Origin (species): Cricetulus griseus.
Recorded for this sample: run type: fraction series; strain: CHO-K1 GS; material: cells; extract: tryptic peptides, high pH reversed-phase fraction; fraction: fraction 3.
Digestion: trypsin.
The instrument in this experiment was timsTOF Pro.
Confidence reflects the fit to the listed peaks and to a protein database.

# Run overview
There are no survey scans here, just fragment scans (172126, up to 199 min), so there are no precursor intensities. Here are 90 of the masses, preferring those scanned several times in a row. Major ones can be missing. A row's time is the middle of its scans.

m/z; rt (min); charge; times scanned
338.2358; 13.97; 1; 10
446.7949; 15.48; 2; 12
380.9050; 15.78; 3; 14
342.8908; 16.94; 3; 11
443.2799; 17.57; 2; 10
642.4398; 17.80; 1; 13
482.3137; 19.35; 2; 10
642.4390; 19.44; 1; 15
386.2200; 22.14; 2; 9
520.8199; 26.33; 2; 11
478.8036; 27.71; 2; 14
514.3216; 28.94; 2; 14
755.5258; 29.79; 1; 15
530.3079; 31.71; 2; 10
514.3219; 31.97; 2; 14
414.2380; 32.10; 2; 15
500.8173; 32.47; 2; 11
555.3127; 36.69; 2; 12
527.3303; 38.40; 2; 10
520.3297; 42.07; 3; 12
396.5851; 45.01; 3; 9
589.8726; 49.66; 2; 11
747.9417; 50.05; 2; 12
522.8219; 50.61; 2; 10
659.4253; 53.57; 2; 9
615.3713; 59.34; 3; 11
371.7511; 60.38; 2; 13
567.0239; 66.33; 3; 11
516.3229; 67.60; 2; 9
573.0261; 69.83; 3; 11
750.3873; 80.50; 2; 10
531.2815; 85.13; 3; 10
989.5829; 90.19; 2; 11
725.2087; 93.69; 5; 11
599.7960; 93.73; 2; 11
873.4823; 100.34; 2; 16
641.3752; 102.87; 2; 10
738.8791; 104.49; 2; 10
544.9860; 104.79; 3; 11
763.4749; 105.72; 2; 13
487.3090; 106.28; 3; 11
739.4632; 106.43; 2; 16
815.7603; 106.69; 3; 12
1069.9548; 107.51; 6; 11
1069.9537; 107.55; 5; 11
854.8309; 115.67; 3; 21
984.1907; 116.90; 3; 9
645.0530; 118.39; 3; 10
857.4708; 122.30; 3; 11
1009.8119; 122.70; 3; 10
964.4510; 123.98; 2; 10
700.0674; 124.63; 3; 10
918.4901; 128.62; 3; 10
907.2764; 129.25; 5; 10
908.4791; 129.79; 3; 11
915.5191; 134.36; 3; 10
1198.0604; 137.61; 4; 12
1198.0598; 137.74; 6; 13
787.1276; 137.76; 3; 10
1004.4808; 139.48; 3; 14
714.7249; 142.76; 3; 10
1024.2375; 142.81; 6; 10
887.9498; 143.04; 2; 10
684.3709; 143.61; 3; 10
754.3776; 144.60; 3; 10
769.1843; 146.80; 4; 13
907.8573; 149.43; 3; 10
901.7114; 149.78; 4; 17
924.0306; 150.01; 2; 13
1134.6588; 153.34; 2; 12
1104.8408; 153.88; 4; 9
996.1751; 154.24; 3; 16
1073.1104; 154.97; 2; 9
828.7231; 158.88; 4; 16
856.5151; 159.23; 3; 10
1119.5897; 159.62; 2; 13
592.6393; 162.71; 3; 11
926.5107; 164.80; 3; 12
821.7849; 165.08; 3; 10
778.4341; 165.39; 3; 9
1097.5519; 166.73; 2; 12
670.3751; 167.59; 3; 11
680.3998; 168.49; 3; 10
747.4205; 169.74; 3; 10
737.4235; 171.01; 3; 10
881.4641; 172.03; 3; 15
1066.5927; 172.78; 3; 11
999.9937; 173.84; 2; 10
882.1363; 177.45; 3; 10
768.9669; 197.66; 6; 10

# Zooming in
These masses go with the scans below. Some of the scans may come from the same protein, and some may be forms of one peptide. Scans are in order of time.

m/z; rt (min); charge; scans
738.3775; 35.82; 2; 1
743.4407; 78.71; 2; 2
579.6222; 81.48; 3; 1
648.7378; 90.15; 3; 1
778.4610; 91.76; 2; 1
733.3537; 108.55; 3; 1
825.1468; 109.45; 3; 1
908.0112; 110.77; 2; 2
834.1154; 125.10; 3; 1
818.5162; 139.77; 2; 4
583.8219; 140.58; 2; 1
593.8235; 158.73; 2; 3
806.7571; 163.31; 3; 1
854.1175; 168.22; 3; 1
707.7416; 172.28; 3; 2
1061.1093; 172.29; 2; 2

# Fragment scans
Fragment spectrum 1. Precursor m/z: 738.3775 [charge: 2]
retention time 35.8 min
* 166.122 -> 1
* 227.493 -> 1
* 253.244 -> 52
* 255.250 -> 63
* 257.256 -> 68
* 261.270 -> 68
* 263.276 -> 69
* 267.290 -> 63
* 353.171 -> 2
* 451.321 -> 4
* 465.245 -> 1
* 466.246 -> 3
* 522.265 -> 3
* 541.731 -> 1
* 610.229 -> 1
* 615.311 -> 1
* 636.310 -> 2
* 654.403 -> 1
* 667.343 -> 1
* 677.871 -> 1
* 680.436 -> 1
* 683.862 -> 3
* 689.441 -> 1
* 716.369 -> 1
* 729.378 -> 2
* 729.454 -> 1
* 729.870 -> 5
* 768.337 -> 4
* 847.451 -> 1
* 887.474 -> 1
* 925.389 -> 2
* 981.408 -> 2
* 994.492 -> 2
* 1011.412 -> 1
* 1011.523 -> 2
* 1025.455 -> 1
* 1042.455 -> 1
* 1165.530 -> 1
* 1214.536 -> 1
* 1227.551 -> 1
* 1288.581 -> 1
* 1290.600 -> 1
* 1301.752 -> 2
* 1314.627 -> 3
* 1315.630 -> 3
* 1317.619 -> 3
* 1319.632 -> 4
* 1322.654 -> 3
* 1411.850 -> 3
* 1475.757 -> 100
Assigned peaks:
451.32  y1 +K(tmtpro)
680.44  y3 +QT
1011.52  y6 +GNC(cam)
465.25  b1 +(tmtpro)-C(cam)
522.27  b2 +G
636.31  b3 +N
1025.46  b6 +C(cam)QT
994.49  y6-NH3
729.38  precursor-H2O 2+
729.87  precursor-NH3 2+
1475.76  precursor
Best match: (tmtpro)-C(cam)GNC(cam)QTK(tmtpro) - 90%

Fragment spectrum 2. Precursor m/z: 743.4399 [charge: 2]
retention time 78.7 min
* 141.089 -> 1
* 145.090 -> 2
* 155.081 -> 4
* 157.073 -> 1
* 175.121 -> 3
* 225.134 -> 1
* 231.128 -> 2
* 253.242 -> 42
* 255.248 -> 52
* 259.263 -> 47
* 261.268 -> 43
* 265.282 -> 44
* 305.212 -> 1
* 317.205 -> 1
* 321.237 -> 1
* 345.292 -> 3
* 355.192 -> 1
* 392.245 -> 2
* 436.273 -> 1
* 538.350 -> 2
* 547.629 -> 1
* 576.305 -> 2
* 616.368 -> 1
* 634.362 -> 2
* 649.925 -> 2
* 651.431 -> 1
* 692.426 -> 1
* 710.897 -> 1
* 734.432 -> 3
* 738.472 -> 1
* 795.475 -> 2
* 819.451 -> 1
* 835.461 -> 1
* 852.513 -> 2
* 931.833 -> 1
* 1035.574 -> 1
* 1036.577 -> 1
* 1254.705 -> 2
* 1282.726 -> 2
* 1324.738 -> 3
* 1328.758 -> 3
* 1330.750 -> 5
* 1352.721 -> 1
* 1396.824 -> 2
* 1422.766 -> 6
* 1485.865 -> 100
Assigned peaks:
651.43  y3 +TVK(tmtpro)
738.47  y4 +S
852.51  y5 +N
392.25  b1 +(tmtpro)-S
634.36  b3 +LE
835.46  b5 +NS
1035.57  b7 +TV
616.37  b3-H2O
734.43  precursor-H2O 2+
1036.58  b7 13C
Best match: (tmtpro)-SLENSTVK(tmtpro) - 70%

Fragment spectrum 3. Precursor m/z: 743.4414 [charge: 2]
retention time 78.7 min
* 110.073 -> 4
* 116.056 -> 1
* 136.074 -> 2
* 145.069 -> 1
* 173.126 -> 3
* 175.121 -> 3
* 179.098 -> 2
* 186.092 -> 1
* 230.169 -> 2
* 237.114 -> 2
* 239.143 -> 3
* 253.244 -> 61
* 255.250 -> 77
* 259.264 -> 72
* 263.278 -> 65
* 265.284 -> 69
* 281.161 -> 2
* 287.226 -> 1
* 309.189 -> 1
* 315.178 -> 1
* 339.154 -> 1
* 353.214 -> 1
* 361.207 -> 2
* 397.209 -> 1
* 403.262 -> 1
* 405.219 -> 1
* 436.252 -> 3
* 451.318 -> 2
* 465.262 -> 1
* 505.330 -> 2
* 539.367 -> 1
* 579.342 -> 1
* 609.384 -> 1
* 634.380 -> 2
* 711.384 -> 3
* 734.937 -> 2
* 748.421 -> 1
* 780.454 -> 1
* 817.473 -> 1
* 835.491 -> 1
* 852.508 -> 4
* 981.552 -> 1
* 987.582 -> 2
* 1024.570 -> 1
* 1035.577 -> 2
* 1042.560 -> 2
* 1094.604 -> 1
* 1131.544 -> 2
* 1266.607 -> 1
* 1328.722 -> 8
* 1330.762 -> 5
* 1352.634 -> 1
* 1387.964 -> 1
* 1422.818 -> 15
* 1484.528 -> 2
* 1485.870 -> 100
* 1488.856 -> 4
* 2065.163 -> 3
Assigned peaks:
451.32  y1 +K(tmtpro)
852.51  y5
981.55  y6 +E
505.33  b2 +(tmtpro)-SL
634.38  b3 +E
748.42  b4 +N
1035.58  b7 +STV
835.49  y5-NH3
734.94  precursor-NH3 2+
1485.87  precursor
Best match: (tmtpro)-SLENSTVK(tmtpro) - 35%

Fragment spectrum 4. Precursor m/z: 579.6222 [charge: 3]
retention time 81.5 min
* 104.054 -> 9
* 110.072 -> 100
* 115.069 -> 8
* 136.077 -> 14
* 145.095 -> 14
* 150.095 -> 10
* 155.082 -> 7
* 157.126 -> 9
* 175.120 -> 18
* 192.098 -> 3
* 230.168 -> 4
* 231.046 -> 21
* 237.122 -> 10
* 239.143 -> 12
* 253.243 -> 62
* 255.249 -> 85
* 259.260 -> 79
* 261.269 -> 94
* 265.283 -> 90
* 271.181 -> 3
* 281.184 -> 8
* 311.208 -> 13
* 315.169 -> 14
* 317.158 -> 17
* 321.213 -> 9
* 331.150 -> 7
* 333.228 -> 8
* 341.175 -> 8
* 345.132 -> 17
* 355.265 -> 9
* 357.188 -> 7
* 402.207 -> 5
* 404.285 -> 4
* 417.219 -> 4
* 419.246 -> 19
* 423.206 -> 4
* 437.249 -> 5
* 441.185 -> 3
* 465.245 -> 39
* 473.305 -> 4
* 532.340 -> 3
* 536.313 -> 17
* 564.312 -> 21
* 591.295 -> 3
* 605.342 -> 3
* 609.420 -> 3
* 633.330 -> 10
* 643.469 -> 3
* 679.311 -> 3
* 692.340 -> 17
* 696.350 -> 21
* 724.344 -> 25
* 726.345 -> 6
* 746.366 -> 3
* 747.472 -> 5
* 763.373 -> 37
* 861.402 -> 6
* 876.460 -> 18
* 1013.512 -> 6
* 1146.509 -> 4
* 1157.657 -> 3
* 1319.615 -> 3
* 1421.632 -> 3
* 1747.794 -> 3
Assigned peaks:
175.12  y1 +R
419.25  y3 +ML
591.30  y5 +GD
692.34  y6 +T
763.37  y7 +A
876.46  y8 +L
1013.51  y9 +H
465.25  b1 +(tmtpro)-C(cam)
564.31  b2 +V
724.34  b3 +C(cam)
861.40  b4 +H
271.18  y2-NH3
437.25  a1
536.31  a2
696.35  a3
104.05  immonium M
110.07  immonium H
Best match: (tmtpro)-C(cam)VC(cam)HLATGDMLR - 99%

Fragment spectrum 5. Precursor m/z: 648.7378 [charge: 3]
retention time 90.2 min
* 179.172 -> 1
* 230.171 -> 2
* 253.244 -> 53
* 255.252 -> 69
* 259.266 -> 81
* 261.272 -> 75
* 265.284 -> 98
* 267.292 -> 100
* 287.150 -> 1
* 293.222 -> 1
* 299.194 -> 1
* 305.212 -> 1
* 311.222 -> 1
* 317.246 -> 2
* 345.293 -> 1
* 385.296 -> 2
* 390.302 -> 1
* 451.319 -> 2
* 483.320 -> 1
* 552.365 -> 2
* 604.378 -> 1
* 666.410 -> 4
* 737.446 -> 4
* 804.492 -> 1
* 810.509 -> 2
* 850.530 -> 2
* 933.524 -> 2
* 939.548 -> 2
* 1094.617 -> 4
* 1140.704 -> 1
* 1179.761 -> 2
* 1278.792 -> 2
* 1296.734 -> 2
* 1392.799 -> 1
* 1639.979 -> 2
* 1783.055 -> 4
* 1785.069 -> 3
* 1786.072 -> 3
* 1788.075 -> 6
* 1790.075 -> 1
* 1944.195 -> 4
Assigned peaks:
451.32  y1 +K(tmtpro)
552.37  y2 +T
666.41  y3 +N
737.45  y4 +A
850.53  y5 +L
1094.62  y7 +DE
483.32  b3 2+ +(tmtpro)-LK(tmtpro)D
604.38  b5 2+ +EL
1278.79  b6 +A
390.30  a1
1944.20  precursor
305.21  tag ion
Best match: (tmtpro)-LK(tmtpro)DELANTK(tmtpro) - 90%

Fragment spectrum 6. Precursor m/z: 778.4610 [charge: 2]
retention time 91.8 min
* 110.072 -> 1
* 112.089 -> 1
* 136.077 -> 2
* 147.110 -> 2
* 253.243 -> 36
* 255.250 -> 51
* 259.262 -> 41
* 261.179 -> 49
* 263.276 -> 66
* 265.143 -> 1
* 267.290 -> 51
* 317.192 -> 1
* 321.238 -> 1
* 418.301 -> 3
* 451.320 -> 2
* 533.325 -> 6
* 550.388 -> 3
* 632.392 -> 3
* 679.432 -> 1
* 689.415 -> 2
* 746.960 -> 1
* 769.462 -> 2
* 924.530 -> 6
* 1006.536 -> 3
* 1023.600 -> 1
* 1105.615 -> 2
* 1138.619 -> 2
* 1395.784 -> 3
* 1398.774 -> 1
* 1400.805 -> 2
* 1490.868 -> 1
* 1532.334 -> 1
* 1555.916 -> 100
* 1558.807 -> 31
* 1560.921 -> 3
Assigned peaks:
451.32  y1 +K(tmtpro)
550.39  y2 +V
679.43  y3 +E
924.53  y6 +GST
1023.60  y7 +V
1138.62  y8 +D
418.30  b1 +(tmtpro)-L
533.33  b2 +D
632.39  b3 +V
689.42  b4 +G
1006.54  b7 +STE
1105.62  b8 +V
769.46  precursor-H2O 2+
1555.92  precursor
Best match: (tmtpro)-LDVGSTEVK(tmtpro) - 90%

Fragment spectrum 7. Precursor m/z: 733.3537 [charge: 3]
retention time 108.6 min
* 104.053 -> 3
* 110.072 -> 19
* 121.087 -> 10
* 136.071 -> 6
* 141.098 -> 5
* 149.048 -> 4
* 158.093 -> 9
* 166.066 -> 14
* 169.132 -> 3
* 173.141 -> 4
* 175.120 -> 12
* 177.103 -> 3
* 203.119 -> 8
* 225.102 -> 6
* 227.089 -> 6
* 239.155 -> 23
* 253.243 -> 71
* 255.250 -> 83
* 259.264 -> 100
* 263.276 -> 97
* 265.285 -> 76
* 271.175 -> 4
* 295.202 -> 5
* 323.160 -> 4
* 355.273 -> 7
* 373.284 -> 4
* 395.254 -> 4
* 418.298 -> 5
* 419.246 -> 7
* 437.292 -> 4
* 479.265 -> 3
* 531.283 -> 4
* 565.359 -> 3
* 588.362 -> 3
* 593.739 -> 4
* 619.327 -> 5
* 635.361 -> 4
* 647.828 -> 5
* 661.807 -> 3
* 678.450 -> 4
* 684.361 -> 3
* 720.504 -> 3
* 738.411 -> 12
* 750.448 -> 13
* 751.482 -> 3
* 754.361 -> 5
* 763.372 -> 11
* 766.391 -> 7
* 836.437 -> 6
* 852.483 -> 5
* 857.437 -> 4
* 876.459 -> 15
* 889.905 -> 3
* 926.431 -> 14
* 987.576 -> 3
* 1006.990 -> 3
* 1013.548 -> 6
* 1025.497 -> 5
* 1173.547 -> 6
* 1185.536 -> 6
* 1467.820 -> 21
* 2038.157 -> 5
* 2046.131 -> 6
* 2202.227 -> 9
Against scan 4, the neutral mass is about 461.19 Da heavier. Shared peaks include scan 4's y1, y3, y7 and y8. Shifted by that mass: scan 4's b1 to 926.43 (b5 here), b2 to 1025.50 (b6 here), b3 to 1185.54 (b7 here).
Assigned peaks:
175.12  y1 +R
419.25  y3 +ML
763.37  y7
876.46  y8 +L
1173.55  y10 +C(cam)H
619.33  b3 +(tmtpro)-AEN
766.39  b4 +F
926.43  b5 +C(cam)
1025.50  b6 +V
1185.54  b7 +C(cam)
661.81  b8 2+ +H
158.09  y1-NH3
271.18  y2-NH3
738.41  a4
104.05  immonium M
110.07  immonium H
Best match: (tmtpro)-AENFC(cam)VC(cam)HLATGDMLR - 99%

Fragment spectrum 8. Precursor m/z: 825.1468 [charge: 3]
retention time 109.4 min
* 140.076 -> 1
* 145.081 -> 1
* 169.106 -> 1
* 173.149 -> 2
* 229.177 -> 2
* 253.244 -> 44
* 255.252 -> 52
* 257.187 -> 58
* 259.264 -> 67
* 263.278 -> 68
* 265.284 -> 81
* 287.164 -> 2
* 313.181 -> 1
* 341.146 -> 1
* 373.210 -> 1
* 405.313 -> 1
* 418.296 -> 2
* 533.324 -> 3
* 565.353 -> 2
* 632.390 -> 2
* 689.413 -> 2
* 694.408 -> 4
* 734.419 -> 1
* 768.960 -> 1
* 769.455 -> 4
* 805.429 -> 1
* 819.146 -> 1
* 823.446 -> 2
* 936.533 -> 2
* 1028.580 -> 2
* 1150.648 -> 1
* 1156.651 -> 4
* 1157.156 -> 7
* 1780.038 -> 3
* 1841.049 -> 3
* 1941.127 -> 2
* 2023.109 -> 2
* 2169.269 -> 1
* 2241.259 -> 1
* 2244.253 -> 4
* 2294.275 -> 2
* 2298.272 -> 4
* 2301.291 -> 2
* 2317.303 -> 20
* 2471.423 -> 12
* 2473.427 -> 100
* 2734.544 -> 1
Compared with scan 6, this peptide measures about 917.51 Da heavier. The peaks in common include scan 6's b1, b2, b3 and b4. Shifted by that mass: scan 6's b8 to 2023.11 (b13 here), y7 to 1941.13 (y12 here).
Assigned peaks:
565.35  y2 +NK(tmtpro)
694.41  y3 +E
823.45  y4 +E
936.53  y5 +L
1941.13  y12
1028.58  y13 2+ +D
418.30  b1 +(tmtpro)-L
533.32  b2 +D
632.39  b3 +V
689.41  b4 +G
769.46  b9 2+
1780.04  b11 +LE
2023.11  b13 +EN
805.43  y4-H2O
819.15  precursor-H2O 3+
2473.43  precursor
Best match: (tmtpro)-LDVGSTEVK(tmtpro)LEENK(tmtpro) - 90%

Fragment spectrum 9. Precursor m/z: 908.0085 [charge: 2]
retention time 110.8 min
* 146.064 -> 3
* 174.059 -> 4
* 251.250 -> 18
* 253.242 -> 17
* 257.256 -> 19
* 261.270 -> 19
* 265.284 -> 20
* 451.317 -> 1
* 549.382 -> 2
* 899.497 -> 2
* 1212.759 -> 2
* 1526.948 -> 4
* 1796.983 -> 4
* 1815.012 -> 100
Assigned peaks:
451.32  y1 +K(tmtpro)
1212.76  y5
1526.95  y8 +NLS
174.06  b1 +(ac)-M
146.06  a1
899.50  precursor-NH3 2+
1815.01  precursor
Best match: (ac)-MDNLSDTLK(tmtpro)K(tmtpro) - 90%

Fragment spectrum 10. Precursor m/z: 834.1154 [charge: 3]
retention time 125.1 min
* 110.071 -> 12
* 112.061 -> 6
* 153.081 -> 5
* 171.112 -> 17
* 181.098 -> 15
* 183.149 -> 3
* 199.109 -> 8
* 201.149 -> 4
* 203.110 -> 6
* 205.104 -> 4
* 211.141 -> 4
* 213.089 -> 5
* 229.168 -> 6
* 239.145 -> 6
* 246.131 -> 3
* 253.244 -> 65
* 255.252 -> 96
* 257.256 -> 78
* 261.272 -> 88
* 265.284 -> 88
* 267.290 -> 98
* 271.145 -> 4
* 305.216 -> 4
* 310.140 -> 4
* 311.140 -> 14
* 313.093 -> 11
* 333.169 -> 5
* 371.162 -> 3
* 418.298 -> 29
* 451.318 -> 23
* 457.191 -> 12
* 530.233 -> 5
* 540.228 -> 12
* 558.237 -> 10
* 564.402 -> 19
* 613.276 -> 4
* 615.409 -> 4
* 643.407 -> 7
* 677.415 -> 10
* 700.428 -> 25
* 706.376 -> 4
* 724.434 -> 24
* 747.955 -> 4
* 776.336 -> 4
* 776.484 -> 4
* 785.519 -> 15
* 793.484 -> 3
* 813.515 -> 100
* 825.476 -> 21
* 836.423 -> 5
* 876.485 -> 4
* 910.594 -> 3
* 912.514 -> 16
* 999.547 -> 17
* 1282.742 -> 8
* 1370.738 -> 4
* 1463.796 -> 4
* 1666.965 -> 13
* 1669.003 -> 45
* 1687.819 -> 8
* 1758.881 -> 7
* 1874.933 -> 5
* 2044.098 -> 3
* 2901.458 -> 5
Assigned peaks:
451.32  y1 +K(tmtpro)
564.40  y2 +L
724.43  y3 +C(cam)
825.48  y4 +T
912.51  y5 +S
999.55  y6 +S
1687.82  y12
418.30  b1 +(tmtpro)-L
643.41  b3 +PQ
700.43  b4 +G
813.52  b5 +L
1370.74  b10
1758.88  b14-H2O
615.41  a3
785.52  a5
457.19  int. PTEE
558.24  int. PTEET
305.22  tag ion
Best match: (tmtpro)-LPQGLPTEETMSSTC(cam)LK(tmtpro) - 99%

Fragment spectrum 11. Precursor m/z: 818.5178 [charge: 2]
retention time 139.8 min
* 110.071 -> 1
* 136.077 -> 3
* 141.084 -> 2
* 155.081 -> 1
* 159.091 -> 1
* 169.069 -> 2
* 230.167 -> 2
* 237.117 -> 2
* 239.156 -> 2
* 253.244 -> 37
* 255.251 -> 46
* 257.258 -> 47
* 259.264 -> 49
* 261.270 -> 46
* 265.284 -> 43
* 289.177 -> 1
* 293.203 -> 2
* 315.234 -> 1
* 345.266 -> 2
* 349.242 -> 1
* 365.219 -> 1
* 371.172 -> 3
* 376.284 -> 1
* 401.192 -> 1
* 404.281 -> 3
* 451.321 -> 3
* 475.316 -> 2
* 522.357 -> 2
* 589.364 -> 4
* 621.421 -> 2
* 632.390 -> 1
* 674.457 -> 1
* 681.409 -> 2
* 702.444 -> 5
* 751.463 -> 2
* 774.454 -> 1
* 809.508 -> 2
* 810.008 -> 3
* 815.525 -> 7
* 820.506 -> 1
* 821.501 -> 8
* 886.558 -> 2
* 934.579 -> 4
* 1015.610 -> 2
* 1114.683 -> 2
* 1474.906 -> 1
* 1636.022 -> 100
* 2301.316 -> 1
Assigned peaks:
451.32  y1 +K(tmtpro)
522.36  y2 +A
621.42  y3 +V
821.50  y5 +AE
934.58  y6 +I
404.28  b1 +(tmtpro)-V
475.32  b2 +A
589.36  b3 +N
702.44  b4 +I
815.53  b5 +I
886.56  b6 +A
1015.61  b7 +E
1114.68  b8 +V
376.28  a1
809.51  precursor-H2O 2+
810.01  precursor-NH3 2+
1636.02  precursor
Best match: (tmtpro)-VANIIAEVAK(tmtpro) - 90%

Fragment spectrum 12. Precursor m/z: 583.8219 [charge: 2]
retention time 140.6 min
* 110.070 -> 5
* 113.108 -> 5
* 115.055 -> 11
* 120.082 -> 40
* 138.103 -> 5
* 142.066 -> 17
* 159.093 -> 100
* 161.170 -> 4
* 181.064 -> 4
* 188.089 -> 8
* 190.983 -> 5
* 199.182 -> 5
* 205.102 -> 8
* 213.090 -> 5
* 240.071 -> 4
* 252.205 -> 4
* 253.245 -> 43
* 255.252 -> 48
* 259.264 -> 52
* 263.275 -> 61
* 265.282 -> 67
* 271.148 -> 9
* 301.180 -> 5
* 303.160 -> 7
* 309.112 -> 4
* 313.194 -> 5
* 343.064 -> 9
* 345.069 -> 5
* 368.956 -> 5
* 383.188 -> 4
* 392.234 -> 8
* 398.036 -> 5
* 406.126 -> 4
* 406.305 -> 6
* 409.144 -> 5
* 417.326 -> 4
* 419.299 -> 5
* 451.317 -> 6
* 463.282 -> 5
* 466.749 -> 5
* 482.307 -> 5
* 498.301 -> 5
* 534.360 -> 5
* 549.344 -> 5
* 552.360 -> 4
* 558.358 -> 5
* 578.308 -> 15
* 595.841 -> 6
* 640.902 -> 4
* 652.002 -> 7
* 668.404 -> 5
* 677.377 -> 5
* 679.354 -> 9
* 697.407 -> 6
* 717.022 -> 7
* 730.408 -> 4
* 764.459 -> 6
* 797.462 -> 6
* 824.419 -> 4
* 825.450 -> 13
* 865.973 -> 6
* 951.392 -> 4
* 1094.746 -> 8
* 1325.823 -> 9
Assigned peaks: -
Best match: none found

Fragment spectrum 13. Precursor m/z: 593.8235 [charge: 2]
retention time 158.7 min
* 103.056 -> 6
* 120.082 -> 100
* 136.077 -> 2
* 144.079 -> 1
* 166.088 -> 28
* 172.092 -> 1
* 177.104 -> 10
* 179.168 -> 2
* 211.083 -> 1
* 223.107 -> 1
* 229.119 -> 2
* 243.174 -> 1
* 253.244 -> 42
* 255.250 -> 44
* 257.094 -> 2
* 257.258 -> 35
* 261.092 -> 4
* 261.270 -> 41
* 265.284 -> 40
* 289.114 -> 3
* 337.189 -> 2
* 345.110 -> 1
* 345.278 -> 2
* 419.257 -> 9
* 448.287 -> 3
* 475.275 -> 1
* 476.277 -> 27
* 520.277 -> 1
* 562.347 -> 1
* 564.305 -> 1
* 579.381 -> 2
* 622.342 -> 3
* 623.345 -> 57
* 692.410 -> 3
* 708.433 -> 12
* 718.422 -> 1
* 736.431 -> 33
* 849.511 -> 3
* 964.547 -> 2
Assigned peaks:
166.09  y1 +F
223.11  y2 +G
564.31  y5 +LLD
419.26  b1 +(tmtpro)-N
476.28  b2 +G
623.35  b3 +F
736.43  b4 +L
849.51  b5 +L
964.55  b6 +D
718.42  b4-H2O
448.29  a2
708.43  a4
229.12  int. LD
120.08  immonium F
Best match: (tmtpro)-NGFLLDGF - 99%

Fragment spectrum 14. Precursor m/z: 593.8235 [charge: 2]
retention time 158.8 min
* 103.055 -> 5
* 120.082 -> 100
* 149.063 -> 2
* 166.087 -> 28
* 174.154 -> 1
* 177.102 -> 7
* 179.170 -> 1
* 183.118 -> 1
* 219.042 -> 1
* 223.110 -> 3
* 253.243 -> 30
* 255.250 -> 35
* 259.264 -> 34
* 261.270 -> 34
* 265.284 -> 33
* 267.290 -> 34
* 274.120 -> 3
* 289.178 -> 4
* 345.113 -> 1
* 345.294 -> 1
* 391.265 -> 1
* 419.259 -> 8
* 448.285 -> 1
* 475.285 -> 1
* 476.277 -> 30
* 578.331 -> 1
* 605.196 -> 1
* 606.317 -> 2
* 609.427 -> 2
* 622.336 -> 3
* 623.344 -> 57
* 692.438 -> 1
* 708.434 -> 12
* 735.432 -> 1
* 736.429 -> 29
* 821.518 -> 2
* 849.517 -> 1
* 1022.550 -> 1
The same precursor as scan 13 and at about the same time. Shared peaks include scan 13's b1, b2, b3, b4, b5, y1 and y2.
Assigned peaks:
166.09  y1 +F
223.11  y2 +G
419.26  b1 +(tmtpro)-N
476.28  b2 +G
623.34  b3 +F
736.43  b4 +L
849.52  b5 +L
606.32  b3-NH3
391.27  a1
448.29  a2
708.43  a4
821.52  a5
120.08  immonium F
Best match: (tmtpro)-NGFLLDGF - 99%

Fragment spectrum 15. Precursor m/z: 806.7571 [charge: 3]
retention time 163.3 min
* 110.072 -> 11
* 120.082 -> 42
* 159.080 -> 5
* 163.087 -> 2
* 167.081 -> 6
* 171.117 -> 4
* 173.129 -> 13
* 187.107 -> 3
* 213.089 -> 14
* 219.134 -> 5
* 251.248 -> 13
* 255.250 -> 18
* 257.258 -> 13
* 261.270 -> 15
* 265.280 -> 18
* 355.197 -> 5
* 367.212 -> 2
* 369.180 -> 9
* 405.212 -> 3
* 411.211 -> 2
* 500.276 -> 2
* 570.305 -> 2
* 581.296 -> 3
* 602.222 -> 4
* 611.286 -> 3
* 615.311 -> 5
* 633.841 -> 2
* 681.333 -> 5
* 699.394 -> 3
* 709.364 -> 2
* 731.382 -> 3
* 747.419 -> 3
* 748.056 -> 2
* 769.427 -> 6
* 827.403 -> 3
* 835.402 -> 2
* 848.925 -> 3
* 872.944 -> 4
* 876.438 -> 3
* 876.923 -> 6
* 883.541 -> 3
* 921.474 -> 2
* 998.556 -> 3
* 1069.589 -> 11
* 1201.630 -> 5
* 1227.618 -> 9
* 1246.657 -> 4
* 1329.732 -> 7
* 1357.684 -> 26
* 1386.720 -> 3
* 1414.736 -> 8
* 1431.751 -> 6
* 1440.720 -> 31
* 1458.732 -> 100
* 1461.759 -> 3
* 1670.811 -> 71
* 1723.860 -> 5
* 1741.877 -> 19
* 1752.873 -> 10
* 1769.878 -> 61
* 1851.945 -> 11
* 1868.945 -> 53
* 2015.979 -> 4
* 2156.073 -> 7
Assigned peaks:
998.56  b7
1069.59  b8 +A
615.31  b9 2+ +C(cam)
1357.68  b10 +Q
1458.73  b11 +T
1670.81  b13 +PD
1769.88  b14 +V
1868.95  b15 +V
1440.72  b11-H2O
827.40  b13-NH3 2+
876.44  b14-H2O 2+
876.92  b14-NH3 2+
2156.07  b18-H2O
1741.88  a14
405.21  int. VFAS
110.07  immonium H
120.08  immonium F
Best match: (tmtpro)-GIHSAIDAC(cam)QTPDVVFASIL - 99%

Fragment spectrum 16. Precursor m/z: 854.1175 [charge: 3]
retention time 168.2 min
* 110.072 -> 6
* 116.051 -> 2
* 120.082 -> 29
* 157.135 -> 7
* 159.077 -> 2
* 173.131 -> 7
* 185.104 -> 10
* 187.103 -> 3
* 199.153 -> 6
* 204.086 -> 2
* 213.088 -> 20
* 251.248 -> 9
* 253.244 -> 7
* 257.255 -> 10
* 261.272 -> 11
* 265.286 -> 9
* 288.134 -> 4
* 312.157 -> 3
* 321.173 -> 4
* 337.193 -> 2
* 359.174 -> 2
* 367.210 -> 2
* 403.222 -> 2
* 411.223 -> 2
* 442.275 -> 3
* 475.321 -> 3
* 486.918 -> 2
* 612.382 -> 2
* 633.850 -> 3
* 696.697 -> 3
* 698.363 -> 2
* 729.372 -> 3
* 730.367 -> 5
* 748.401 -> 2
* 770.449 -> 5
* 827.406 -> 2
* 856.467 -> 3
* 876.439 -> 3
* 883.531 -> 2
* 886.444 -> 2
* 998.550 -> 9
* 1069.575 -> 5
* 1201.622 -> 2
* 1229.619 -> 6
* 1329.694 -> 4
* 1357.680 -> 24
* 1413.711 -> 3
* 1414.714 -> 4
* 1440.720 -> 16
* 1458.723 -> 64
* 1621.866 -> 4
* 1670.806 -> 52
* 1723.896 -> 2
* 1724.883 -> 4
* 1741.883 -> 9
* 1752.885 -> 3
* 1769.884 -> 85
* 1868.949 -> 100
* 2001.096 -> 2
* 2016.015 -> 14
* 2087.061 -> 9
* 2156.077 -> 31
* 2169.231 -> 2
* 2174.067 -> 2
Relative to scan 15, the neutral mass is about 142.08 Da heavier. Shared peaks include scan 15's b7, b8, b10, b11, b13, b14 and b15.
Assigned peaks:
475.32  b2 +(tmtpro)-GI
612.38  b3 +H
770.45  b5 +SA
883.53  b6 +I
442.28  b6 2+
998.55  b7 +D
1069.58  b8 +A
1229.62  b9 +C(cam)
1357.68  b10 +Q
1458.72  b11 +T
1670.81  b13 +PD
1769.88  b14 +V
1868.95  b15 +V
2016.02  b16 +F
2087.06  b17 +A
2174.07  b18 +S
1440.72  b11-H2O
827.41  b13-NH3 2+
1752.89  b14-NH3
876.44  b14-H2O 2+
2156.08  b18-H2O
1329.69  a10
1741.88  a14
159.08  int. SA
213.09  int. PD
312.16  int. PDV
411.22  int. PDVV
110.07  immonium H
120.08  immonium F
Best match: (tmtpro)-GIHSAIDAC(cam)QTPDVVFASILAA - 99%

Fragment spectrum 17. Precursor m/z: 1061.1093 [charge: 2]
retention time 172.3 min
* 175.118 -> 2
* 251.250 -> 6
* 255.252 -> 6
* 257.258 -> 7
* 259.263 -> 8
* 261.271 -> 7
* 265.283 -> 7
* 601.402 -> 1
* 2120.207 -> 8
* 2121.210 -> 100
Assigned peaks:
175.12  y1 +R
601.40  y5
2121.21  precursor
Best match: (tmtpro)-LDSVIEFSIPDSLLIR - 60%

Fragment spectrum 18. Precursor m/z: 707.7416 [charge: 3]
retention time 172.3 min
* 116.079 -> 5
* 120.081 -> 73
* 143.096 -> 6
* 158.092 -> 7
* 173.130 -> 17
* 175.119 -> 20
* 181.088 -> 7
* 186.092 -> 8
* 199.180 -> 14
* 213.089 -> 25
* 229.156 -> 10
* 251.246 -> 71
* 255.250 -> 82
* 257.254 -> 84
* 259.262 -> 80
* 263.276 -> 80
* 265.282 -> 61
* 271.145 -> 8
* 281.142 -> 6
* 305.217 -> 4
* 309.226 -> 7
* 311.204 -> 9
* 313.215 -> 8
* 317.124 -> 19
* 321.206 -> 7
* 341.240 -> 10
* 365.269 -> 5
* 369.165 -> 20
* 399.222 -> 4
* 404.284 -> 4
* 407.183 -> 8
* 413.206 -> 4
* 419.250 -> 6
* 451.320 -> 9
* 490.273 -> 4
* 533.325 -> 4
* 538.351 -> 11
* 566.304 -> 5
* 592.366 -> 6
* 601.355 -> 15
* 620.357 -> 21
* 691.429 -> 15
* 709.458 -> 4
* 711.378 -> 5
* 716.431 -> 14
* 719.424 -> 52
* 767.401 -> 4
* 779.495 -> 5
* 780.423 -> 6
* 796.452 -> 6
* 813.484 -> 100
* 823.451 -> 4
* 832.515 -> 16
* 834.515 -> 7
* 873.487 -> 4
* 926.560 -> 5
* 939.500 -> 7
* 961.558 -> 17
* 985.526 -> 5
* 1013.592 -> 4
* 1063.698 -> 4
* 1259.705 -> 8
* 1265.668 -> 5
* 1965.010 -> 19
Assigned peaks:
175.12  y1 +R
716.43  y6
813.48  y7 +P
926.56  y8 +I
1013.59  y9 +S
533.33  b2 +(tmtpro)-LD
620.36  b3 +S
719.42  b4 +V
832.52  b5 +I
961.56  b6 +E
158.09  y1-NH3
796.45  y7-NH3
592.37  a3
691.43  a4
413.21  int. SIPD
120.08  immonium F
305.22  tag ion
Best match: (tmtpro)-LDSVIEFSIPDSLLIR - 99%

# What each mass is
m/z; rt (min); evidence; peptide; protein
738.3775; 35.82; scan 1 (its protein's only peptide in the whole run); (tmtpro)-C(cam)GNC(cam)QTK(tmtpro); Kmt5a (rests on one peptide)
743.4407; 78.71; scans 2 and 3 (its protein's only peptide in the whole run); (tmtpro)-SLENSTVK(tmtpro) (uncertain); Olfactory receptor (A0A8C2QEY3), if the peptide is right (rests on one peptide)
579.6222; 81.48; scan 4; (tmtpro)-C(cam)VC(cam)HLATGDMLR; Ak2
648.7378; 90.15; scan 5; (tmtpro)-LK(tmtpro)DELANTK(tmtpro); Bcap31
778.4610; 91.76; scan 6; (tmtpro)-LDVGSTEVK(tmtpro); Bcap31
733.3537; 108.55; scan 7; (tmtpro)-AENFC(cam)VC(cam)HLATGDMLR; Ak2
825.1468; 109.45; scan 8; (tmtpro)-LDVGSTEVK(tmtpro)LEENK(tmtpro); Bcap31
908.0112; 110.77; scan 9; (ac)-MDNLSDTLK(tmtpro)K(tmtpro); Rap1gds1
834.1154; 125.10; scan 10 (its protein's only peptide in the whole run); (tmtpro)-LPQGLPTEETMSSTC(cam)LK(tmtpro); Mrpl30 (rests on one peptide)
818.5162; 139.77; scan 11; (tmtpro)-VANIIAEVAK(tmtpro); Rap1gds1
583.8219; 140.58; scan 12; not assigned; -
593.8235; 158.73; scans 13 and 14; (tmtpro)-NGFLLDGF; Ak2
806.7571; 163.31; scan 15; (tmtpro)-GIHSAIDAC(cam)QTPDVVFASIL; Ak2
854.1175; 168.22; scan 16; (tmtpro)-GIHSAIDAC(cam)QTPDVVFASILAA; Ak2
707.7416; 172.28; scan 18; (tmtpro)-LDSVIEFSIPDSLLIR; Ak2
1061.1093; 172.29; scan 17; (tmtpro)-LDSVIEFSIPDSLLIR (uncertain); Ak2, if the peptide is right

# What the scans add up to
- Scans 4, 7, 13, 14, 15, 16 and 18: 6 peptides of Adenylate kinase 2, mitochondrial (Ak2, A0A9J7FF76). These scans cover residues 36-51, 94-101, 122-137 and 205-226 of its 239 residues. Scan 17 may belong here too.
- Scans 5, 6 and 8: 3 peptides of B-cell receptor-associated protein (Bcap31, G3HSX3). These scans cover residues 168-181 and 190-198 of its 245 residues.
- Scans 9 and 11: 2 peptides of Rap1 GTPase-GDP dissociation stimulator 1 (Rap1gds1, A0A8C2MET5). These scans cover residues 1-10 and 68-77 of its 607 residues.